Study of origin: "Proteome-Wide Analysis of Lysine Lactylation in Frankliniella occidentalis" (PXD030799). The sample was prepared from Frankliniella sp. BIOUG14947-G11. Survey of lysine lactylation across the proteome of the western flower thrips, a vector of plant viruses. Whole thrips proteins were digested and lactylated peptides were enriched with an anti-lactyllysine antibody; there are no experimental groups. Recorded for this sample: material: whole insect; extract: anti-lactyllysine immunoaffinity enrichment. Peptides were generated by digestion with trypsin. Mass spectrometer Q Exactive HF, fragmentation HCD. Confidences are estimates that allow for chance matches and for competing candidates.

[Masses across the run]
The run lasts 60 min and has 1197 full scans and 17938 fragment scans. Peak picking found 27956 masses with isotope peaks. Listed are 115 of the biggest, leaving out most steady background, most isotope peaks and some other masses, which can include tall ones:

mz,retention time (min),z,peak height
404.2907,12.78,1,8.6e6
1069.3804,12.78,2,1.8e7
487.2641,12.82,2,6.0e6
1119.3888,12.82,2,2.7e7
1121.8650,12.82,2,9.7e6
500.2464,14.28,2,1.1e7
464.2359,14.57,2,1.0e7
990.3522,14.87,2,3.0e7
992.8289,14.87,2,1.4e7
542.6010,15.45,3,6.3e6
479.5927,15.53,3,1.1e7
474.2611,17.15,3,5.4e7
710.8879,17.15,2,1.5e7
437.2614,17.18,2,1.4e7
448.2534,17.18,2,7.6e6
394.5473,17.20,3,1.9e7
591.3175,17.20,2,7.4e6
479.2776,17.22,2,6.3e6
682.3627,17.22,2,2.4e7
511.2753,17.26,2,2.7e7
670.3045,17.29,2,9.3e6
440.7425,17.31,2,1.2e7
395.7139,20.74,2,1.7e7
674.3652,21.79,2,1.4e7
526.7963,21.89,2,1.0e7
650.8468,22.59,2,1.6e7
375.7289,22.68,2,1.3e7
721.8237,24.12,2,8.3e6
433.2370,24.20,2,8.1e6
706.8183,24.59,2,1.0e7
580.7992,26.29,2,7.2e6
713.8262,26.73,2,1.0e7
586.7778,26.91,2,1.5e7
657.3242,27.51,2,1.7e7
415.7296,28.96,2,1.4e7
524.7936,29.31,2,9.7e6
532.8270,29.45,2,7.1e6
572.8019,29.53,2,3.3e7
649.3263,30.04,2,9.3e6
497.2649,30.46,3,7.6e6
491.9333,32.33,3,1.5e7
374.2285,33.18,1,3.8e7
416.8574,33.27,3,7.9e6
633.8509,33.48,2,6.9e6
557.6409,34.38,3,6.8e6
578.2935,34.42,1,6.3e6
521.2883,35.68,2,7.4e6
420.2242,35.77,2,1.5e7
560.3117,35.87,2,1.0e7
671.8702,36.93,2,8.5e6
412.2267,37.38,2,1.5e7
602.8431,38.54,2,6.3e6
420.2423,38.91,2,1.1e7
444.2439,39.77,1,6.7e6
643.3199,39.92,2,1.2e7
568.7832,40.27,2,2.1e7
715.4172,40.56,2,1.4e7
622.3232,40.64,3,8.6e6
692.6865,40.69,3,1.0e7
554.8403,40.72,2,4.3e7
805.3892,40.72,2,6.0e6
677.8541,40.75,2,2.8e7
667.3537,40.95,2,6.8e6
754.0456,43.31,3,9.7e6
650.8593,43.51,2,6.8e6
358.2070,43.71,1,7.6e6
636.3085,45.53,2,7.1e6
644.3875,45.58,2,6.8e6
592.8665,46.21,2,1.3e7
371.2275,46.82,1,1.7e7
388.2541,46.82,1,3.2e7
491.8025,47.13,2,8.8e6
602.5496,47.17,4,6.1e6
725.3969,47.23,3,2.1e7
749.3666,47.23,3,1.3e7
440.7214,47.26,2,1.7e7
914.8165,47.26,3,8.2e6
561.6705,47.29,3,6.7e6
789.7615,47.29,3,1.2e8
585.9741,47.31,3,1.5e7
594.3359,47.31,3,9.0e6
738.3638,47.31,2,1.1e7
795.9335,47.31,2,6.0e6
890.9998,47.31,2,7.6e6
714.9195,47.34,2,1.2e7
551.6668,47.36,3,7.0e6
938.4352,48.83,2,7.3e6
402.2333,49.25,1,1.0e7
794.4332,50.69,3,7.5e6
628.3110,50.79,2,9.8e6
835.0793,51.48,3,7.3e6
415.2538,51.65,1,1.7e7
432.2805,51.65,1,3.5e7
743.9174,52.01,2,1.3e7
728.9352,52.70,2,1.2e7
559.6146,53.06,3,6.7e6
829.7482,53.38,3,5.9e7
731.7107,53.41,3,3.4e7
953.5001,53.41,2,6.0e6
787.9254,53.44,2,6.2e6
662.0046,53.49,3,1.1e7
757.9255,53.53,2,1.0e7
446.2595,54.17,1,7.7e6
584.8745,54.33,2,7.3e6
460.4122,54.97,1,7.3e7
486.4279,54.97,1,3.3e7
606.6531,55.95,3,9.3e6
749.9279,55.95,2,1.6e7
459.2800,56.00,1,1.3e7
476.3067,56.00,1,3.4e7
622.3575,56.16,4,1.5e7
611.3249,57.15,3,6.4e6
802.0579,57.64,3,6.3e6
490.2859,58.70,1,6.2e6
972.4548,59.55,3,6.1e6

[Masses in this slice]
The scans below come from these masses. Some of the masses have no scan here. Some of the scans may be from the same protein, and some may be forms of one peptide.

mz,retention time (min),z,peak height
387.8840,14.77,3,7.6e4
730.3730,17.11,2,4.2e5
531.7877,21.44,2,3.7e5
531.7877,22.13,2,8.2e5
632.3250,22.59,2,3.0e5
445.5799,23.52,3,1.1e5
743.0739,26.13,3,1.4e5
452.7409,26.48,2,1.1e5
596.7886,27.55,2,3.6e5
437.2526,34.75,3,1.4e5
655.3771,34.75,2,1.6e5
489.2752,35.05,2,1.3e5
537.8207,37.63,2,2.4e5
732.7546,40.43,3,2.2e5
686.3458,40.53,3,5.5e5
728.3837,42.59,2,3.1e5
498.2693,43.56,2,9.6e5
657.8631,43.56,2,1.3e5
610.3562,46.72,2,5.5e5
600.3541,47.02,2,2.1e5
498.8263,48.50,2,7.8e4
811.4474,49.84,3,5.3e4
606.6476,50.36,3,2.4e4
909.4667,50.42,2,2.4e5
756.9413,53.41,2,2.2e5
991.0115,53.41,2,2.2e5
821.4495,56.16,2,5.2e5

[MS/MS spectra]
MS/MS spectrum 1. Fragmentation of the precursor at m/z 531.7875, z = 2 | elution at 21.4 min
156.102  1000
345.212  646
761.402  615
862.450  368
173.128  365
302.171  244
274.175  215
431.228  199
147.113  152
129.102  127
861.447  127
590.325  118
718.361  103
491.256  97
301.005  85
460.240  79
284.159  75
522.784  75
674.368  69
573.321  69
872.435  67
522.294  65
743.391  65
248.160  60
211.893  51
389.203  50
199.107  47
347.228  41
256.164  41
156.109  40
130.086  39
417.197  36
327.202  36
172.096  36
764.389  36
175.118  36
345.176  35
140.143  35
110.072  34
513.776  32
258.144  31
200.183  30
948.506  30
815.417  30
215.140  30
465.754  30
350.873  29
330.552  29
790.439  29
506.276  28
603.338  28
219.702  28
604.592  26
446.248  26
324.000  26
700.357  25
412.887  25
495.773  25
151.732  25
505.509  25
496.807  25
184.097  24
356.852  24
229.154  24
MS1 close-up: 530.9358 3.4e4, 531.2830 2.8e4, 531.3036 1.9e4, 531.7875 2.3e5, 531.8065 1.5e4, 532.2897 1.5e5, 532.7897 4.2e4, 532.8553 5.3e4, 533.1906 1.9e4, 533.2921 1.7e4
Plausible peptides: {"K[Lactyl]TSTLDPTK": 0.90}
Fragment matches:
129.102: y1-H2O
130.086: y1-NH3
147.113: y1
173.128: a1
199.107: int(PT)
215.140: int(TL)
248.160: y2
274.175: a2
284.159: b2-H2O
302.171: b2
327.202: y3-H2O
345.212: y3
389.203: b3
417.197: int(STLD)
460.240: y4
522.784: precursor-H2O^2
573.321: y5
603.338: b5
674.368: y6
718.361: b6
743.391: y7-H2O
761.402: y7
815.417: b7
862.450: y8

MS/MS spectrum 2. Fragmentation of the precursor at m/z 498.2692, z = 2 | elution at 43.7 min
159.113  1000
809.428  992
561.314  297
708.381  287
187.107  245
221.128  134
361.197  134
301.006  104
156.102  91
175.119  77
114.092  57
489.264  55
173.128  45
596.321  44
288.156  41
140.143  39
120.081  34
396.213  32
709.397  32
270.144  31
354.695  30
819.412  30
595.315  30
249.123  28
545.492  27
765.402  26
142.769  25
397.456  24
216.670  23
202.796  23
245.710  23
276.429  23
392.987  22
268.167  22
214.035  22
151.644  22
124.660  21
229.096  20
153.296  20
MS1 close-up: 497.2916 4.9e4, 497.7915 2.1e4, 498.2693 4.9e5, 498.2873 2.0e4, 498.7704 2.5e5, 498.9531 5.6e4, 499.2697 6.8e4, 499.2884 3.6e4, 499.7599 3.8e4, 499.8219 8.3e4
Plausible peptides: {"SVTFK[Lactyl]WR": 0.90}
Fragment matches:
120.081: Imm-F
159.113: a2
175.119: y1
187.107: b2
221.128: int(TF-CO)
249.123: int(TF)
270.144: b3-H2O
288.156: b3
354.695: y4^2
361.197: y2
396.213: y5-H2O^2
489.264: precursor-H2O^2
561.314: y3
708.381: y4
809.428: y5

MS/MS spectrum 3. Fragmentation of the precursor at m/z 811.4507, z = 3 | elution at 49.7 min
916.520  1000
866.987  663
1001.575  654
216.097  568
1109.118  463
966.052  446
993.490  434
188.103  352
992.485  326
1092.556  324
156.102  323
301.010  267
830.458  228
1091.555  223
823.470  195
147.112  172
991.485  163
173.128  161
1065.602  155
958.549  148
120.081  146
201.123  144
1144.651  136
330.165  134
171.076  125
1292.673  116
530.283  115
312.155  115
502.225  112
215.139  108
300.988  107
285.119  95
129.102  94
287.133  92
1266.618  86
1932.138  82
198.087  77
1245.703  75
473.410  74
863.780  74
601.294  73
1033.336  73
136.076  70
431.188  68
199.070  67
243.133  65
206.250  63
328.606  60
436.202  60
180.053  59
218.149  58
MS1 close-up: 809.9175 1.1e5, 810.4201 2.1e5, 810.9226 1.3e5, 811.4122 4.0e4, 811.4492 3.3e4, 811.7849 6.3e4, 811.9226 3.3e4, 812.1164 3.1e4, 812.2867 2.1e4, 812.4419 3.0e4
Plausible peptides: {"NTSQAVVSSLK[Lactyl]TSVKPVVVSSDK": 0.85}
Fragment matches:
129.102: y1-H2O
147.112: y1
173.128: int(SL-CO)
188.103: a2
198.087: b2-H2O
199.070: b2-NH3
201.123: int(SL)
216.097: b2
285.119: b3-H2O
287.133: int(SQA)
431.188: b4
436.202: y4
502.225: b5
601.294: b6
823.470: y15^2
830.458: y8
866.987: y16^2
916.520: y17^2
958.549: y9
966.052: y18^2
1001.575: y19^2
1065.602: y20^2
1109.118: y21^2
1144.651: y11
1245.703: y12

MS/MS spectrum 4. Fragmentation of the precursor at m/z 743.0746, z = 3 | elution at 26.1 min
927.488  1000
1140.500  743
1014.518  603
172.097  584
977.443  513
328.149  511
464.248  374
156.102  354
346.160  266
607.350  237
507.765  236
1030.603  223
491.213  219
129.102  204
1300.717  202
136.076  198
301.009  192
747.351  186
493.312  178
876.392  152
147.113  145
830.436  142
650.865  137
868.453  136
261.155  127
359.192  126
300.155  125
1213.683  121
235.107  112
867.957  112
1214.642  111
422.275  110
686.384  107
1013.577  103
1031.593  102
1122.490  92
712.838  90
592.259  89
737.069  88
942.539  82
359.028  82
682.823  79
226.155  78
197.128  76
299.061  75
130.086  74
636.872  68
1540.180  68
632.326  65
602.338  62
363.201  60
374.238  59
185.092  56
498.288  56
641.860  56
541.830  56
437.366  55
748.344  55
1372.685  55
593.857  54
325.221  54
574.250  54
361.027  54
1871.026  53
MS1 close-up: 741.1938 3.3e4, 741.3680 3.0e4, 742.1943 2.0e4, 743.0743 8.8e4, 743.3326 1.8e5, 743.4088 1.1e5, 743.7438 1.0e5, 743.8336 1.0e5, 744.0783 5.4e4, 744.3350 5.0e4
Plausible peptides: {"APKPVPPPASAK[Lactyl]SPSGPATQAAK": 0.40}
Fragment matches:
129.102: y1-H2O
130.086: y1-NH3
147.113: y1
325.221: int(KPV)
359.192: int(SAK[Lactyl])
363.201: y8-H2O^2
422.275: int(PKPV)
464.248: y10^2
493.312: b5
498.288: b11-H2O^2
507.765: y11^2
607.350: b12^2
641.860: b13-H2O^2
650.865: b13^2
686.384: y7
737.069: precursor-H2O^3
830.436: y9
867.957: y18^2
868.453: y18^2+i
927.488: y10
942.539: b10
1013.577: b11
1014.518: y11
1213.683: b12
1214.642: y12
1300.717: b13

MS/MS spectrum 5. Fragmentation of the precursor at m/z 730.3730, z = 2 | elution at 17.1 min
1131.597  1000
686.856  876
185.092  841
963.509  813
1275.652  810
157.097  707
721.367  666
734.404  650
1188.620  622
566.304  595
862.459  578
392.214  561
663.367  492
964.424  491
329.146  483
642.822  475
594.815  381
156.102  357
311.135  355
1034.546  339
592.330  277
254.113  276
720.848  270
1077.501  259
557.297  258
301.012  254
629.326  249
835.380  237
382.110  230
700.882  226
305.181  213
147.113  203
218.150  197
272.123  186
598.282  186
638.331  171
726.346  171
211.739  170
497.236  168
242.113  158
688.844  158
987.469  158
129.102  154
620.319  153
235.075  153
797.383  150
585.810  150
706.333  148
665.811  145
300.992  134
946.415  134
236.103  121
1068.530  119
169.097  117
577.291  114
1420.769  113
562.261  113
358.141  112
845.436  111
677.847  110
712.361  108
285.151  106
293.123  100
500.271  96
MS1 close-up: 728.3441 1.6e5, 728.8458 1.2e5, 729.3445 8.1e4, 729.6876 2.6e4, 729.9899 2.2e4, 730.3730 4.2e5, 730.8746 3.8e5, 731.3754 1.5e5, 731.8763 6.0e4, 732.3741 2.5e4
Plausible peptides: {"SPSGPATQAAK[Lactyl]SSAK": 0.90}
Fragment matches:
129.102: y1-H2O
147.113: y1
157.097: a2
169.097: int(PA)
185.092: b2
218.150: y2
242.113: int(PSG)
254.113: b3-H2O
272.123: b3
305.181: y3
311.135: b4-H2O
329.146: b4
392.214: y4
497.236: b6
557.297: y11-H2O^2
566.304: y11^2
585.810: y12-H2O^2
592.330: y5
594.815: y12^2
598.282: b7
629.326: y13-H2O^2
638.331: y13^2
663.367: y6
677.847: y14-H2O^2
686.856: y14^2
721.367: precursor-H2O^2
726.346: b8
734.404: y7
797.383: b9
845.436: y8-NH3
862.459: y8
963.509: y9
1034.546: y10
1068.530: b11
1131.597: y11
1188.620: y12
1275.652: y13

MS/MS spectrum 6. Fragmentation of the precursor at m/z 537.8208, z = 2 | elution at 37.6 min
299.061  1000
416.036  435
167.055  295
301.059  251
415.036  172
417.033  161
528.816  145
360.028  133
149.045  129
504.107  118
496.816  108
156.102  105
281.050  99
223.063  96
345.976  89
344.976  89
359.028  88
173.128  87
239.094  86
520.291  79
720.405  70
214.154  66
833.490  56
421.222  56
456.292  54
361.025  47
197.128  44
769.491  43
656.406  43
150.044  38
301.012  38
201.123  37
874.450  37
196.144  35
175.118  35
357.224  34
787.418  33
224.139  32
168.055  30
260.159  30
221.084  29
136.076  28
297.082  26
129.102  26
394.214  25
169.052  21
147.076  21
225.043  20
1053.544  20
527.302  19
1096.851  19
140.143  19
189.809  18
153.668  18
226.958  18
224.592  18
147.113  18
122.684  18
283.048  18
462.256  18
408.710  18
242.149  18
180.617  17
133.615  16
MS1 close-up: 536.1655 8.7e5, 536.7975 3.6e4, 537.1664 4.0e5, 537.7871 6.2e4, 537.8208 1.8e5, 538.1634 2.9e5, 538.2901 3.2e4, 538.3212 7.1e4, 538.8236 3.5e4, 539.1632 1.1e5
Plausible peptides: {"QLIK[Lactyl]TLMR": 0.40}
Fragment matches:
175.118: y1
214.154: a2
224.139: b2-H2O
242.149: b2
520.291: y4
528.816: precursor-H2O^2
656.406: b5
720.405: y5
769.491: b6
833.490: y6

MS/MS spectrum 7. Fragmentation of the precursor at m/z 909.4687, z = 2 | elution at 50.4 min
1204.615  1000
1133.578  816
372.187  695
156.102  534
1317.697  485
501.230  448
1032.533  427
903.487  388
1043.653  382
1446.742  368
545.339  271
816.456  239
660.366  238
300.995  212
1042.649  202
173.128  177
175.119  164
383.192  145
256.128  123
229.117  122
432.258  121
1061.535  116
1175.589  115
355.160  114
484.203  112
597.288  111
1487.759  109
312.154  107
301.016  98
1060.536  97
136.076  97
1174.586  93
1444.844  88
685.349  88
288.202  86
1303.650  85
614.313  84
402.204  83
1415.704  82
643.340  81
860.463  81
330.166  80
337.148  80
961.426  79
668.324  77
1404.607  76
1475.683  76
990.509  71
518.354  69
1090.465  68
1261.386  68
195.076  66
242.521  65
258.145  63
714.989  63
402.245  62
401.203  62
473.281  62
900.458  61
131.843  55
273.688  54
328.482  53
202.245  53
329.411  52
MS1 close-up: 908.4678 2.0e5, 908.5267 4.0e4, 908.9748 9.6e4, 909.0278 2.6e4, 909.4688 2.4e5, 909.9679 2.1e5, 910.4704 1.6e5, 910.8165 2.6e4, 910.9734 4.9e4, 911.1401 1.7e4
Plausible peptides: {"NGK[Lactyl]EIATESGVDLGSLR": 0.90}
Fragment matches:
175.119: y1
229.117: int(DL)
258.145: int(GK[Lactyl])
288.202: y2
312.154: int(K[Lactyl]E-H2O)
330.166: int(K[Lactyl]E)
355.160: b3-NH3
372.187: b3
432.258: y4
484.203: b4-NH3
501.230: b4
545.339: y5
597.288: b5-NH3
614.313: b5
643.340: y6-NH3
660.366: y6
668.324: b6-NH3
685.349: b6
816.456: y8
900.458: precursor-H2O^2
903.487: y9
1032.533: y10
1133.578: y11
1204.615: y12
1317.697: y13
1446.742: y14

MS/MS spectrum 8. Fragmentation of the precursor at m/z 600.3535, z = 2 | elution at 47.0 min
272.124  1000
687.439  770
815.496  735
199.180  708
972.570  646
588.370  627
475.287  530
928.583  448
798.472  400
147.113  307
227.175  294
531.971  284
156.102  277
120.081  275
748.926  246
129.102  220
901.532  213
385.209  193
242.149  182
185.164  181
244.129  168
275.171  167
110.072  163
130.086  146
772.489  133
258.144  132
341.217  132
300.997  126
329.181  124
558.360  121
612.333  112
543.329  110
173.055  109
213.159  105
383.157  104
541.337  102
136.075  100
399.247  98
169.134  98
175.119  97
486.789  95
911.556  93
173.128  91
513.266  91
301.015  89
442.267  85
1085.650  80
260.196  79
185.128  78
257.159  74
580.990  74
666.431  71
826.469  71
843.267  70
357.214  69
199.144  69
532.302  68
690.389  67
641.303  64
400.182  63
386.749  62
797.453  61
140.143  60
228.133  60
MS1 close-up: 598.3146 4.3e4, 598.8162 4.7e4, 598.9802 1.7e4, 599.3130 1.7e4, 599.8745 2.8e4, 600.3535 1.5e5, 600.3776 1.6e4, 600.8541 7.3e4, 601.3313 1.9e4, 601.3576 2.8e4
Plausible peptides: {"GDVLQVIK[Lactyl]QK": 0.90}
Fragment matches:
129.102: y1-H2O
130.086: y1-NH3
147.113: y1
173.055: b2
185.164: int(VL-CO)
213.159: int(VL)
228.133: int(QV)
242.149: int(LQ)
244.129: a3
257.159: y2-H2O
258.144: y2-NH3
272.124: b3
275.171: y2
329.181: int(K[Lactyl]Q)
341.217: int(VLQ)
357.214: a4
385.209: b4
442.267: int(IK[Lactyl]Q)
475.287: y3
513.266: b5
541.337: int(QVIK[Lactyl])
588.370: y4
612.333: b6
687.439: y5
798.472: y6-NH3
815.496: y6
911.556: y7-NH3
928.583: y7

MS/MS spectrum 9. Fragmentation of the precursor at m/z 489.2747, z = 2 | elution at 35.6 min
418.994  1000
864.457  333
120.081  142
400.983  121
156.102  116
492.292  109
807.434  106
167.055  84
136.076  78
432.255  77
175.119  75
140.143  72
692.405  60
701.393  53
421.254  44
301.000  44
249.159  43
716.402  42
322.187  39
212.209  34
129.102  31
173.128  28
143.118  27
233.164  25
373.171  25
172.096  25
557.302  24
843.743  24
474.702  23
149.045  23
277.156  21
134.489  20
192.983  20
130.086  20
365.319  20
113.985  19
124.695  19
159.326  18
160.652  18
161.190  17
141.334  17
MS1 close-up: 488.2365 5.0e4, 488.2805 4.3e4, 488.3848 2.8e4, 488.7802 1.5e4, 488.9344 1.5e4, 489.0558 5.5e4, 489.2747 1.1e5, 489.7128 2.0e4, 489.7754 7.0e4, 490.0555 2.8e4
Plausible peptides: {"IGDK[Lactyl]AVFR": 0.90}
Fragment matches:
120.081: Imm-F
143.118: a2
175.119: y1
322.187: y2
373.171: int(GDK[Lactyl])
421.254: y3
492.292: y4
692.405: y5
807.434: y6
864.457: y7

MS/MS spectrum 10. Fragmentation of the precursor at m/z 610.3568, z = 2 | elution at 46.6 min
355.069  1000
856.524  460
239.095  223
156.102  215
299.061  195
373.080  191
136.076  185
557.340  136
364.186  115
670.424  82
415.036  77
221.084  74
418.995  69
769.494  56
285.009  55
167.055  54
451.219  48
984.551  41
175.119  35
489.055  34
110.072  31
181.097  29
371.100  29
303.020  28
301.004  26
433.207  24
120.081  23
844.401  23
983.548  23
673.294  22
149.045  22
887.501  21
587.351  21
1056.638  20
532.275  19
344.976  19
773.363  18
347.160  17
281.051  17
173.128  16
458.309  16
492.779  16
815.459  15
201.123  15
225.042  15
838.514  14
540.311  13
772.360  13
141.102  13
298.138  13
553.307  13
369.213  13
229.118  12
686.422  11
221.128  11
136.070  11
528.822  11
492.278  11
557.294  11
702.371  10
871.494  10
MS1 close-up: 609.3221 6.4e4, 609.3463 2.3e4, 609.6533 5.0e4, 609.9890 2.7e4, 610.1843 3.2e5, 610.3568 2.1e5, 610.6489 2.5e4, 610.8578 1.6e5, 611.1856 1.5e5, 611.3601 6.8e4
Plausible peptides: {"YK[Lactyl]SVLPTIAR": 0.90}
Fragment matches:
136.076: Imm-Y
175.119: y1
347.160: b2-NH3
364.186: b2
433.207: b3-H2O
451.219: b3
528.822: y9^2
532.275: b4-H2O
540.311: y5-NH3
557.340: y5
670.424: y6
769.494: y7
838.514: y8-H2O
856.524: y8
1056.638: y9

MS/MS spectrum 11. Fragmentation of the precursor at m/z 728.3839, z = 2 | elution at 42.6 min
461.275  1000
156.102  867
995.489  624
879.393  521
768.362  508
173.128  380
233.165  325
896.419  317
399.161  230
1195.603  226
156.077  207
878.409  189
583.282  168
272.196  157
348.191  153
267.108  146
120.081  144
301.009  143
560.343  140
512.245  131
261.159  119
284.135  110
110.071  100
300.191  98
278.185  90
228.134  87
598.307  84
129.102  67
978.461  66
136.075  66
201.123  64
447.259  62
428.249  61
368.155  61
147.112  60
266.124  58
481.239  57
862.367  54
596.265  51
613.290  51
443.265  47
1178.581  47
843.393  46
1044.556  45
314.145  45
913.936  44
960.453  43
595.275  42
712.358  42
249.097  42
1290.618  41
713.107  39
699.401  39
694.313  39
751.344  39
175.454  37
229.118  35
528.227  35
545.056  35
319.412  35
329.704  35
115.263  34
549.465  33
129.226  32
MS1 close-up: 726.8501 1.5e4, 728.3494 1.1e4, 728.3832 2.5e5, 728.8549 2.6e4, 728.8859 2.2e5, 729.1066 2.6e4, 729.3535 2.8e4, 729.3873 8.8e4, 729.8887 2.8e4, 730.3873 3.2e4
Plausible peptides: {"VTLFVEK[hydroxyisobutyryl]YENK": 0.25}
Fragment matches:
120.081: Imm-F
129.102: y1-H2O
136.075: Imm-Y
147.112: y1
173.128: a2
201.123: b2
229.118: int(VE)
261.159: y2
443.265: b4-H2O
461.275: b4
560.343: b5
598.307: b9^2
878.409: y6-H2O
879.393: y6-NH3
896.419: y6
978.461: y7-NH3
995.489: y7
1178.581: b9-NH3
1195.603: b9

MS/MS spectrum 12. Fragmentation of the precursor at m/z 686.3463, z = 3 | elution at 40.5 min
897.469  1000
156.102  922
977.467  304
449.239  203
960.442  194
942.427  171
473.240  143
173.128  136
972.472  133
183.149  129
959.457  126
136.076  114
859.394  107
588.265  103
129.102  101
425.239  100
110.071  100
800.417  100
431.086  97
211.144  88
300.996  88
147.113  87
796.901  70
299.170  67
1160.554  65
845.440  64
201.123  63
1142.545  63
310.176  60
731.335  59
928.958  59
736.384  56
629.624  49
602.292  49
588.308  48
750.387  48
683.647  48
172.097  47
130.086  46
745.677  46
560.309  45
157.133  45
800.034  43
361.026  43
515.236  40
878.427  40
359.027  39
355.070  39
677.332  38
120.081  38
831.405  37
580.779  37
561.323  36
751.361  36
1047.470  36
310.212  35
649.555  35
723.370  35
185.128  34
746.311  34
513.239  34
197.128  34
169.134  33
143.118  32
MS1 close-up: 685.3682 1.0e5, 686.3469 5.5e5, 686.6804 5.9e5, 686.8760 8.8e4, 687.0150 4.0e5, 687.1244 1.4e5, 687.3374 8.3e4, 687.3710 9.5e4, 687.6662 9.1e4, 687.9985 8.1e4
Plausible peptides: {"LSTYHEQTK[Lactyl]PLVDYYK": 0.90}
Fragment matches:
110.071: Imm-H
129.102: y1-H2O
130.086: y1-NH3
136.076: Imm-Y
147.113: y1
173.128: a2
183.149: int(PL-CO)
201.123: b2
211.144: int(PL)
310.176: y2
310.212: int(PLV)
425.239: int(PLVD)
449.239: y7^2
473.240: y3
580.779: b9^2
588.265: y4
602.292: b5
677.332: b11-NH3^2
731.335: b6
751.361: int(PLVDYY)
796.901: y12^2
800.417: y6
859.394: b7
878.427: y13^2
897.469: y7
928.958: y14^2
942.427: b8-H2O
960.442: b8
972.472: y15^2
1142.545: b9-H2O
1160.554: b9

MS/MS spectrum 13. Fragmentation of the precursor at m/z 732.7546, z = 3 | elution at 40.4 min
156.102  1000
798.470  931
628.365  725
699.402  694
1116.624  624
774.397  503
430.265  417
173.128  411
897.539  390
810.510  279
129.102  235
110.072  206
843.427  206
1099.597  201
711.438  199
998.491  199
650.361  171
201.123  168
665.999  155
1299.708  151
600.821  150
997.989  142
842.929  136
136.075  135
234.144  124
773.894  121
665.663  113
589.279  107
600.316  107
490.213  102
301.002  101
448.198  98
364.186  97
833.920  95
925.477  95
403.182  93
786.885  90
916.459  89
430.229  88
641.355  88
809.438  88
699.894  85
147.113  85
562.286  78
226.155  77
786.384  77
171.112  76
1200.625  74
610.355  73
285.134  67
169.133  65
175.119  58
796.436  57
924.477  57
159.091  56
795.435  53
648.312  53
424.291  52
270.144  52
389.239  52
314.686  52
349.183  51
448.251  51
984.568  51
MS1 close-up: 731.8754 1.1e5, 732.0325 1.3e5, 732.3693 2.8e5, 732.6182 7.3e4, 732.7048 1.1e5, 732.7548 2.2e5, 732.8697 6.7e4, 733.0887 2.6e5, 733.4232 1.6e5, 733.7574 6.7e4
Plausible peptides: {"TSVKPVVVSSDK[Lactyl]VVAPTPVSK": 0.90}
Fragment matches:
129.102: y1-H2O
147.113: y1
171.112: int(VA)
226.155: int(KP)
234.144: y2
270.144: b3-H2O
314.686: y6^2
403.182: int(SDK[Lactyl])
424.291: int(VKPV)
430.265: y4
490.213: int(SSDK[Lactyl])
610.355: y6-H2O
628.365: y6
641.355: b12-H2O^2
650.361: b12^2
699.402: y7
699.894: b13^2
711.438: b7
798.470: y8
810.510: b8
897.539: b9
984.568: b10
1099.597: b11
1299.708: b12

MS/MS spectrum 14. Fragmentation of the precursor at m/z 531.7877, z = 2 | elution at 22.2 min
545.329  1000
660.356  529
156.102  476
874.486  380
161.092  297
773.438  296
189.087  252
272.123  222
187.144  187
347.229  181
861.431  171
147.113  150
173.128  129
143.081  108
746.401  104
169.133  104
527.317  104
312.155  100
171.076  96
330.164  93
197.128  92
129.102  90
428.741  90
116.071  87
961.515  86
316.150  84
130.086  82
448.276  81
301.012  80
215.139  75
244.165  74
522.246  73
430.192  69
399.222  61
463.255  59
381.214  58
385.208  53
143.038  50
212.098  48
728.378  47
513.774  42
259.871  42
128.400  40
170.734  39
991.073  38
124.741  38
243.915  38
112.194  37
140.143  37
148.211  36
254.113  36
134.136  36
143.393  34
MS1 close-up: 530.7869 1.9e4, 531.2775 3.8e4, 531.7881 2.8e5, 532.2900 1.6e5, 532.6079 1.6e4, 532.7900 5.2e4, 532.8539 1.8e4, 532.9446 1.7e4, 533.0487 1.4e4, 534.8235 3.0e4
Plausible peptides: {"TSTLDPTK[Lactyl]K": 0.90}
Fragment matches:
129.102: y1-H2O
130.086: y1-NH3
147.113: y1
161.092: a2
171.076: b2-H2O
187.144: int(TL-CO)
189.087: b2
197.128: int(TL-H2O)
215.139: int(TL)
272.123: b3-H2O
312.155: int(TLD-H2O)
330.164: int(TLD)
347.229: y2
381.214: int(PTK[Lactyl]-H2O)
385.208: b4-H2O
399.222: int(PTK[Lactyl])
428.741: y7-H2O^2
448.276: y3
527.317: y4-H2O
545.329: y4
660.356: y5
773.438: y6
874.486: y7
961.515: y8

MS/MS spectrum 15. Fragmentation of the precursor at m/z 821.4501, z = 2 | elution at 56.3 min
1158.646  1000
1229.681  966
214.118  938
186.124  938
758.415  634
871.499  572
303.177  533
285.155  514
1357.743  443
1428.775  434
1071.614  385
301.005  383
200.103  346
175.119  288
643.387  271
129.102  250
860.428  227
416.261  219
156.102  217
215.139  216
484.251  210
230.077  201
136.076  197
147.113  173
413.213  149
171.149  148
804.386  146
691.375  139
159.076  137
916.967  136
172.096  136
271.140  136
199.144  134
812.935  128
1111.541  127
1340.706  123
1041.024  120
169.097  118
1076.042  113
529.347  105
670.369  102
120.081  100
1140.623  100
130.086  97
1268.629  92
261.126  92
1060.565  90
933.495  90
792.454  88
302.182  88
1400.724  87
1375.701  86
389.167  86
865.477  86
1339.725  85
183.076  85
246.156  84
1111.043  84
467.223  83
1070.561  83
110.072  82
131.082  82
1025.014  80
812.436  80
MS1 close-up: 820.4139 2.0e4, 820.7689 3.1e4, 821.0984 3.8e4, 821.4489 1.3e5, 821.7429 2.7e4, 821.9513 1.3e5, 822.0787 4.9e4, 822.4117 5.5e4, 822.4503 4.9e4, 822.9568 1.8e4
Plausible peptides: {"NVAQASK[Lactyl]LDNLLGAR": 0.90}
Fragment matches:
131.082: int(AS-CO)
159.076: int(AS)
175.119: y1
186.124: a2
200.103: int(AQ)
214.118: b2
230.077: int(DN)
246.156: y2
271.140: int(AQA)
285.155: b3
303.177: y3
413.213: b4
416.261: y4
467.223: b5-NH3
484.251: b5
529.347: y5
643.387: y6
670.369: b12^2
758.415: y7
812.436: precursor-H2O^2
812.935: precursor-NH3^2
871.499: y8
1071.614: y9
1158.646: y10
1229.681: y11
1339.725: b12
1340.706: y12-NH3
1357.743: y12
1428.775: y13

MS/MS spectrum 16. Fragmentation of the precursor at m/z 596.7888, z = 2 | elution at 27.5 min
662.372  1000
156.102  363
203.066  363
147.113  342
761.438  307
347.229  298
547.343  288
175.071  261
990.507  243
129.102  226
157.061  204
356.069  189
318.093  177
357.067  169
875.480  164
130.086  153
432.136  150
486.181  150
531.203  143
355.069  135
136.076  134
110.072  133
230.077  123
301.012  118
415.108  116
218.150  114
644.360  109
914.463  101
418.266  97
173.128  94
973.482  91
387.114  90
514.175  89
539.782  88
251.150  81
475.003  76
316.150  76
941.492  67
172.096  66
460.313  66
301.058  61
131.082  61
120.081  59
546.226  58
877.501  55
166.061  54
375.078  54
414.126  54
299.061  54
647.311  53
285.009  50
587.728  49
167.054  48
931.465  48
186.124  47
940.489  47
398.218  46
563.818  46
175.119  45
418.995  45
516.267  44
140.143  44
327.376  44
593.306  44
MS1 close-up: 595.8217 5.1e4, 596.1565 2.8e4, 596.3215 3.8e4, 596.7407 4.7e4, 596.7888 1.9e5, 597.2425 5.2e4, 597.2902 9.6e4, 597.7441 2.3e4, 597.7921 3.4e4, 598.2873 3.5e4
Plausible peptides: {"SDDNVDSLK[Lactyl]K": 0.90}
Fragment matches:
129.102: y1-H2O
130.086: y1-NH3
147.113: y1
175.071: a2
203.066: b2
230.077: int(DN)
316.150: int(DSL)
318.093: b3
347.229: y2
414.126: b4-H2O
415.108: b4-NH3
432.136: b4
460.313: y3
514.175: b5-NH3
516.267: int(DSLK[Lactyl])
531.203: b5
547.343: y4
644.360: y5-H2O
662.372: y5
761.438: y6
875.480: y7
973.482: y8-NH3
990.507: y8

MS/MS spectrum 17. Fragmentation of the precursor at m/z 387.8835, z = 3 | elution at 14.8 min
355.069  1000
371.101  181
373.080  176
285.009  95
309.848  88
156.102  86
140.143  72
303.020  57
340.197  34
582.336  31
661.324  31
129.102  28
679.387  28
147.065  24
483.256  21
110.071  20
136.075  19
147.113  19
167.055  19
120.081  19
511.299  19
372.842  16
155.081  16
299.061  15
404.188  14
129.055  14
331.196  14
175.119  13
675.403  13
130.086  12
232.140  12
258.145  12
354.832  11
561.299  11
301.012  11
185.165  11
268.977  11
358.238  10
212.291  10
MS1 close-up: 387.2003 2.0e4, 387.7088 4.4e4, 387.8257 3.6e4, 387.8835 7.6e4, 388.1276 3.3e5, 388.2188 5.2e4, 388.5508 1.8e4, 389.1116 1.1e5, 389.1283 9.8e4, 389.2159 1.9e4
Plausible peptides: {"GK[Lactyl]GPAPAGGHLK": 0.35}
Fragment matches:
110.071: Imm-H
129.102: y1-H2O
130.086: y1-NH3
147.113: y1
258.145: b2
340.197: y7^2
483.256: b5
511.299: y5
582.336: y6
679.387: y7

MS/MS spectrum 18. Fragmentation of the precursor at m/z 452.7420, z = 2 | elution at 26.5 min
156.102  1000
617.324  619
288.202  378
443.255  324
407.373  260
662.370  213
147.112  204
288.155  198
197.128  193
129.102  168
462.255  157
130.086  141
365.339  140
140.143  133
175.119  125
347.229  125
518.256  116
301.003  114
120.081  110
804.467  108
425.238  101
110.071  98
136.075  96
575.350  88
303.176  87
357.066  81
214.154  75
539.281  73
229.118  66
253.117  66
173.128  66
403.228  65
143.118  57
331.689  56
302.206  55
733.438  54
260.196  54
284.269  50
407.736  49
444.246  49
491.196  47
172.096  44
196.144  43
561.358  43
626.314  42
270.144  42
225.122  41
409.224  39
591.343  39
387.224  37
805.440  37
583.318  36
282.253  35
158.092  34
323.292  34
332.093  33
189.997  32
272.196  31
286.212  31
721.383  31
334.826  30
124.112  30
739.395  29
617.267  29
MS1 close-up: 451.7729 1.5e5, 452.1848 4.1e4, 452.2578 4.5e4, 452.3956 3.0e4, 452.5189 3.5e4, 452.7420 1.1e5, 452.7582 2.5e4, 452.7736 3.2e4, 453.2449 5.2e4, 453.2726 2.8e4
Plausible peptides: {"SK[Lactyl]VDDLR": 0.90}
Fragment matches:
158.092: y1-NH3
175.119: y1
270.144: b2-H2O
288.155: b2
288.202: y2
387.224: b3
403.228: y3
409.224: y6^2
518.256: y4
617.324: y5

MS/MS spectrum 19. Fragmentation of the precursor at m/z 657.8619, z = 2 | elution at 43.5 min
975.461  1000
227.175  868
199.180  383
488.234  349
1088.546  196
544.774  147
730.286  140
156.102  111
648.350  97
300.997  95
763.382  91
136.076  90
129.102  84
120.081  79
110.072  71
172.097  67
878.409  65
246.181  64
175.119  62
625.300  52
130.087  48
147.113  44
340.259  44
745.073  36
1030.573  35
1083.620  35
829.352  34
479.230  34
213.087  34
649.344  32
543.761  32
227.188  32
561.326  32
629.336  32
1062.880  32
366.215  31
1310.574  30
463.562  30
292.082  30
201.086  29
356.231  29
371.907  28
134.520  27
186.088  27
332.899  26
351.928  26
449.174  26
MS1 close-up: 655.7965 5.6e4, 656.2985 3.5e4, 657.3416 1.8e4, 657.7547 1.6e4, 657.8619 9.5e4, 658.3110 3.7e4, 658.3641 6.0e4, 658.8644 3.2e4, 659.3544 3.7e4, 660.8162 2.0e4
Plausible peptides: {"ILLPDDSK[Lactyl]DVK": 0.90}
Fragment matches:
129.102: y1-H2O
130.087: y1-NH3
147.113: y1
199.180: a2
213.087: int(PD)
227.175: b2
246.181: y2
340.259: b3
479.230: y8-H2O^2
488.234: y8^2
544.774: y9^2
561.326: y4
648.350: y5
649.344: precursor-NH3^2
730.286: int(PDDSK[Lactyl]D)
763.382: y6
878.409: y7
975.461: y8
1088.546: y9

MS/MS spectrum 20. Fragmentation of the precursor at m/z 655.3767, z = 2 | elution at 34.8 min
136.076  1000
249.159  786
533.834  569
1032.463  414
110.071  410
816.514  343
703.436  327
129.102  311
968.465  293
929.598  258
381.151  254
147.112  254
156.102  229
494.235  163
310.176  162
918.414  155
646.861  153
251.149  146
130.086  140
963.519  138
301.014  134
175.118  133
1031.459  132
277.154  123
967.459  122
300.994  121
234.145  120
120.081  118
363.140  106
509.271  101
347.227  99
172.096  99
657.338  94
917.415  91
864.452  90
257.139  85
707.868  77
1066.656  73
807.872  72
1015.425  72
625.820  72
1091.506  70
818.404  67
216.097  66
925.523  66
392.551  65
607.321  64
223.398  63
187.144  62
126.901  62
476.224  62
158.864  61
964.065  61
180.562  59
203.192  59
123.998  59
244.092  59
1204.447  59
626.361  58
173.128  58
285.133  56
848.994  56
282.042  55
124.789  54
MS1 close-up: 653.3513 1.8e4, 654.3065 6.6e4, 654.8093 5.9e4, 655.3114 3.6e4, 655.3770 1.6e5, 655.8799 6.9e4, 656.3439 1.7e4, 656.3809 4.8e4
Plausible peptides: {"NEHLIGK[Lactyl]VLSK": 0.90}
Fragment matches:
110.071: Imm-H
129.102: y1-H2O
130.086: y1-NH3
147.112: y1
216.097: a2
234.145: y2
244.092: b2
347.227: y3
363.140: b3-H2O
381.151: b3
476.224: b4-H2O
494.235: b4
533.834: y9^2
607.321: b5
646.861: precursor-NH3^2
703.436: y6
816.514: y7
864.452: b7
929.598: y8
963.519: b8
1066.656: y9

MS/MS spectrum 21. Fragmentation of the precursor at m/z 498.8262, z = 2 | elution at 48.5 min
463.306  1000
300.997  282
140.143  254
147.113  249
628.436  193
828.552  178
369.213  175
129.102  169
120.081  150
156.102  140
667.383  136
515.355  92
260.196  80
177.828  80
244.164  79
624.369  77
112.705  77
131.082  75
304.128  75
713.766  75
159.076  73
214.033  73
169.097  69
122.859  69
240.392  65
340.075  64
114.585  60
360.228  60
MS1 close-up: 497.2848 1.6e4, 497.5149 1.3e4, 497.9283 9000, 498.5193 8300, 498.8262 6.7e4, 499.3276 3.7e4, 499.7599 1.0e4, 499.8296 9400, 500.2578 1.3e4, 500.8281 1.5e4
Plausible peptides: {"APK[Lactyl]IAALLK": 0.90}
Fragment matches:
129.102: y1-H2O
147.113: y1
169.097: b2
260.196: y2
360.228: b7-H2O^2
369.213: b3
463.306: y8^2
515.355: y5
624.369: b6
628.436: y6
828.552: y7

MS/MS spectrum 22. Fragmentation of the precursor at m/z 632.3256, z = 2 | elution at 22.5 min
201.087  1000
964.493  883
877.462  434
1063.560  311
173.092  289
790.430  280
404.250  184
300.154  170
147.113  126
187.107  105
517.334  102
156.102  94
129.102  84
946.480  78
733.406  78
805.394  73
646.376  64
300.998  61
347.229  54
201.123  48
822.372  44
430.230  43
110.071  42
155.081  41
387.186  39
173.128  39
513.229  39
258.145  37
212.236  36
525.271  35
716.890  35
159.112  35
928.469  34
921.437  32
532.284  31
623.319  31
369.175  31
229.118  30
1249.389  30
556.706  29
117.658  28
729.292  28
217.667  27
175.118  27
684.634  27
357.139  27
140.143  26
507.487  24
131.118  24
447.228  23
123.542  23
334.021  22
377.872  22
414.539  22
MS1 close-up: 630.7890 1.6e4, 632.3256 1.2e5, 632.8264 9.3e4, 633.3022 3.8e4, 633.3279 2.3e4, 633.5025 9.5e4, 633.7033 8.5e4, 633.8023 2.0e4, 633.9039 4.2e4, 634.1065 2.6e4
Plausible peptides: {"AEVSSGSELGK[Lactyl]K": 0.90}
Fragment matches:
129.102: y1-H2O
147.113: y1
159.112: int(VS-CO)
173.092: a2
187.107: int(VS)
201.087: b2
201.123: int(EV-CO)
229.118: int(EV)
258.145: int(GK[Lactyl])
300.154: b3
347.229: y2
369.175: b4-H2O
387.186: b4
404.250: y3
430.230: y8-H2O^2
513.229: b6-H2O
517.334: y4
532.284: y10^2
623.319: precursor-H2O^2
646.376: y5
733.406: y6
790.430: y7
877.462: y8
946.480: y9-H2O
964.493: y9
1063.560: y10

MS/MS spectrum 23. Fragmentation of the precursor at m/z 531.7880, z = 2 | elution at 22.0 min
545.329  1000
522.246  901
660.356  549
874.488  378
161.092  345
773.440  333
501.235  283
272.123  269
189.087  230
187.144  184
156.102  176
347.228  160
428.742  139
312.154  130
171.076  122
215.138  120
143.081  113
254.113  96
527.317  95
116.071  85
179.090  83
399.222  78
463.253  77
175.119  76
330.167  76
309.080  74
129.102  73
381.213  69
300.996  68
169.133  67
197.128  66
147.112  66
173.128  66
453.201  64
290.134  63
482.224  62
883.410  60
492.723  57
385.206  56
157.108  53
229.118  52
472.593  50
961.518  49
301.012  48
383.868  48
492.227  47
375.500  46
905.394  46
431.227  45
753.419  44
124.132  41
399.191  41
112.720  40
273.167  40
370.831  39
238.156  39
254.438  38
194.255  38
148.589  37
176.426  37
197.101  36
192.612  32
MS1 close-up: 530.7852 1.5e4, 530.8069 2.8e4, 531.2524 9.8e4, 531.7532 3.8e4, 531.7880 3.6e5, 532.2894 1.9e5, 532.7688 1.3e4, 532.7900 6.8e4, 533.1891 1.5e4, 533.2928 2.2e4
Same precursor as scan 14 and at about the same time. Shared peaks include scan 14's b2, y1, y2, y4, y5, y6, y7 and y8.
Plausible peptides: {"TSTLDPTK[Lactyl]K": 0.90}
Fragment matches:
129.102: y1-H2O
147.112: y1
161.092: a2
171.076: b2-H2O
187.144: int(TL-CO)
189.087: b2
197.128: int(TL-H2O)
215.138: int(TL)
229.118: int(LD)
272.123: b3-H2O
273.167: y4^2
290.134: b3
312.154: int(TLD-H2O)
330.167: int(TLD)
347.228: y2
381.213: int(PTK[Lactyl]-H2O)
385.206: b4-H2O
399.222: int(PTK[Lactyl])
428.742: y7-H2O^2
527.317: y4-H2O
545.329: y4
660.356: y5
773.440: y6
874.488: y7
961.518: y8

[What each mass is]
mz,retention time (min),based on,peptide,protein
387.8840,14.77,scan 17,GK[Lactyl]GPAPAGGHLK (only a guess),"Uncharacterized protein LOC113217880 (A0A6J1TSW1), if the peptide is right"
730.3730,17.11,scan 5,SPSGPATQAAK[Lactyl]SSAK,Dihydrolipoamide acetyltransferase component of pyruvate dehydrogenase complex (A0A6J1TMK1)
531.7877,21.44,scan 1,K[Lactyl]TSTLDPTK,"Cytochrome b-c1 complex subunit Rieske, mitochondrial (A0A6J1T076)"
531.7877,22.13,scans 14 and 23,TSTLDPTK[Lactyl]K,"Cytochrome b-c1 complex subunit Rieske, mitochondrial (A0A6J1T076)"
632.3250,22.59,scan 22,AEVSSGSELGK[Lactyl]K,Adenylate kinase (A0A6J1TFD3)
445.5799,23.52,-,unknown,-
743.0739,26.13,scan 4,APKPVPPPASAK[Lactyl]SPSGPATQAAK (only a guess),"Dihydrolipoamide acetyltransferase component of pyruvate dehydrogenase complex (A0A6J1TMK1), if the peptide is right"
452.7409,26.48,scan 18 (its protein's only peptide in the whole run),SK[Lactyl]VDDLR,26S proteasome regulatory subunit 4 (A0A6J1SYC2) (rests on one peptide)
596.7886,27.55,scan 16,SDDNVDSLK[Lactyl]K,Adenylate kinase (A0A6J1TFD3)
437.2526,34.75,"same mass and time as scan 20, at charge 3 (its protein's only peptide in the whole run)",NEHLIGK[Lactyl]VLSK,Aldo-keto reductase family 1 member B7-like (A0A6J1S8F7) (rests on one peptide)
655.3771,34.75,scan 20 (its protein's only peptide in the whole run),NEHLIGK[Lactyl]VLSK,Aldo-keto reductase family 1 member B7-like (A0A6J1S8F7) (rests on one peptide)
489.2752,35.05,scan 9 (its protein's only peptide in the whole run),IGDK[Lactyl]AVFR,Mitochondrial amidoxime-reducing component 1-like (A0A9C6TXC9) (rests on one peptide)
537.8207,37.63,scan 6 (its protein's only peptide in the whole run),QLIK[Lactyl]TLMR (only a guess),"ABC-type xenobiotic transporter (A0A6J1T7N3), if the peptide is right (rests on one peptide)"
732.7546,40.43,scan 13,TSVKPVVVSSDK[Lactyl]VVAPTPVSK,"Cytochrome b-c1 complex subunit Rieske, mitochondrial (A0A6J1T076)"
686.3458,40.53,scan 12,LSTYHEQTK[Lactyl]PLVDYYK,Adenylate kinase (A0A6J1TFD3)
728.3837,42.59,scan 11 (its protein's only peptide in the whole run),VTLFVEK[hydroxyisobutyryl]YENK (only a guess),"Maternal protein tudor (A0A6J1TK15), if the peptide is right (rests on one peptide)"
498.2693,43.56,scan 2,SVTFK[Lactyl]WR,"Cytochrome b-c1 complex subunit Rieske, mitochondrial (A0A6J1T076)"
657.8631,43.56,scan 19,ILLPDDSK[Lactyl]DVK,Dihydrolipoamide acetyltransferase component of pyruvate dehydrogenase complex (A0A6J1TMK1)
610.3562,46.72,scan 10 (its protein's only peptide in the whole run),YK[Lactyl]SVLPTIAR,Surfeit locus protein 4 homolog (A0A6J1TCX0) (rests on one peptide)
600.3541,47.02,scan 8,GDVLQVIK[Lactyl]QK,Dihydrolipoamide acetyltransferase component of pyruvate dehydrogenase complex (A0A6J1TMK1)
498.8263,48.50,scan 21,APK[Lactyl]IAALLK,Uncharacterized protein LOC113217880 (A0A6J1TSW1)
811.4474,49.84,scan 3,NTSQAVVSSLK[Lactyl]TSVKPVVVSSDK,"Cytochrome b-c1 complex subunit Rieske, mitochondrial (A0A6J1T076)"
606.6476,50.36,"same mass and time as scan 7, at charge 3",NGK[Lactyl]EIATESGVDLGSLR,"Cytochrome b-c1 complex subunit Rieske, mitochondrial (A0A6J1T076)"
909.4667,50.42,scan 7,NGK[Lactyl]EIATESGVDLGSLR,"Cytochrome b-c1 complex subunit Rieske, mitochondrial (A0A6J1T076)"
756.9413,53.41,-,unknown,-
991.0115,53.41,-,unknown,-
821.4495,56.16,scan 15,NVAQASK[Lactyl]LDNLLGAR,Adenylate kinase (A0A6J1TFD3)

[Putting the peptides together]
- Scans 1, 2, 3, 7, 13, 14 and 23: 6 peptides of Cytochrome b-c1 complex subunit Rieske, mitochondrial (LOC113212205, A0A6J1T076, Frankliniella occidentalis). These scans cover residues 17-48, 92-101, 163-169 and 179-195 of its 273 residues.
- Scans 5, 8 and 19: 3 peptides of Dihydrolipoamide acetyltransferase component of pyruvate dehydrogenase complex (LOC113217257, A0A6J1TMK1, Frankliniella occidentalis). These scans cover residues 102-112, 316-325 and 343-357 of its 603 residues. Scan 4 may belong here too.
- Scans 12, 15, 16 and 22: 4 peptides of Adenylate kinase (LOC113214410, A0A6J1TFD3, Frankliniella occidentalis). These scans cover residues 74-85, 126-140, 198-207 and 209-224 of its 263 residues.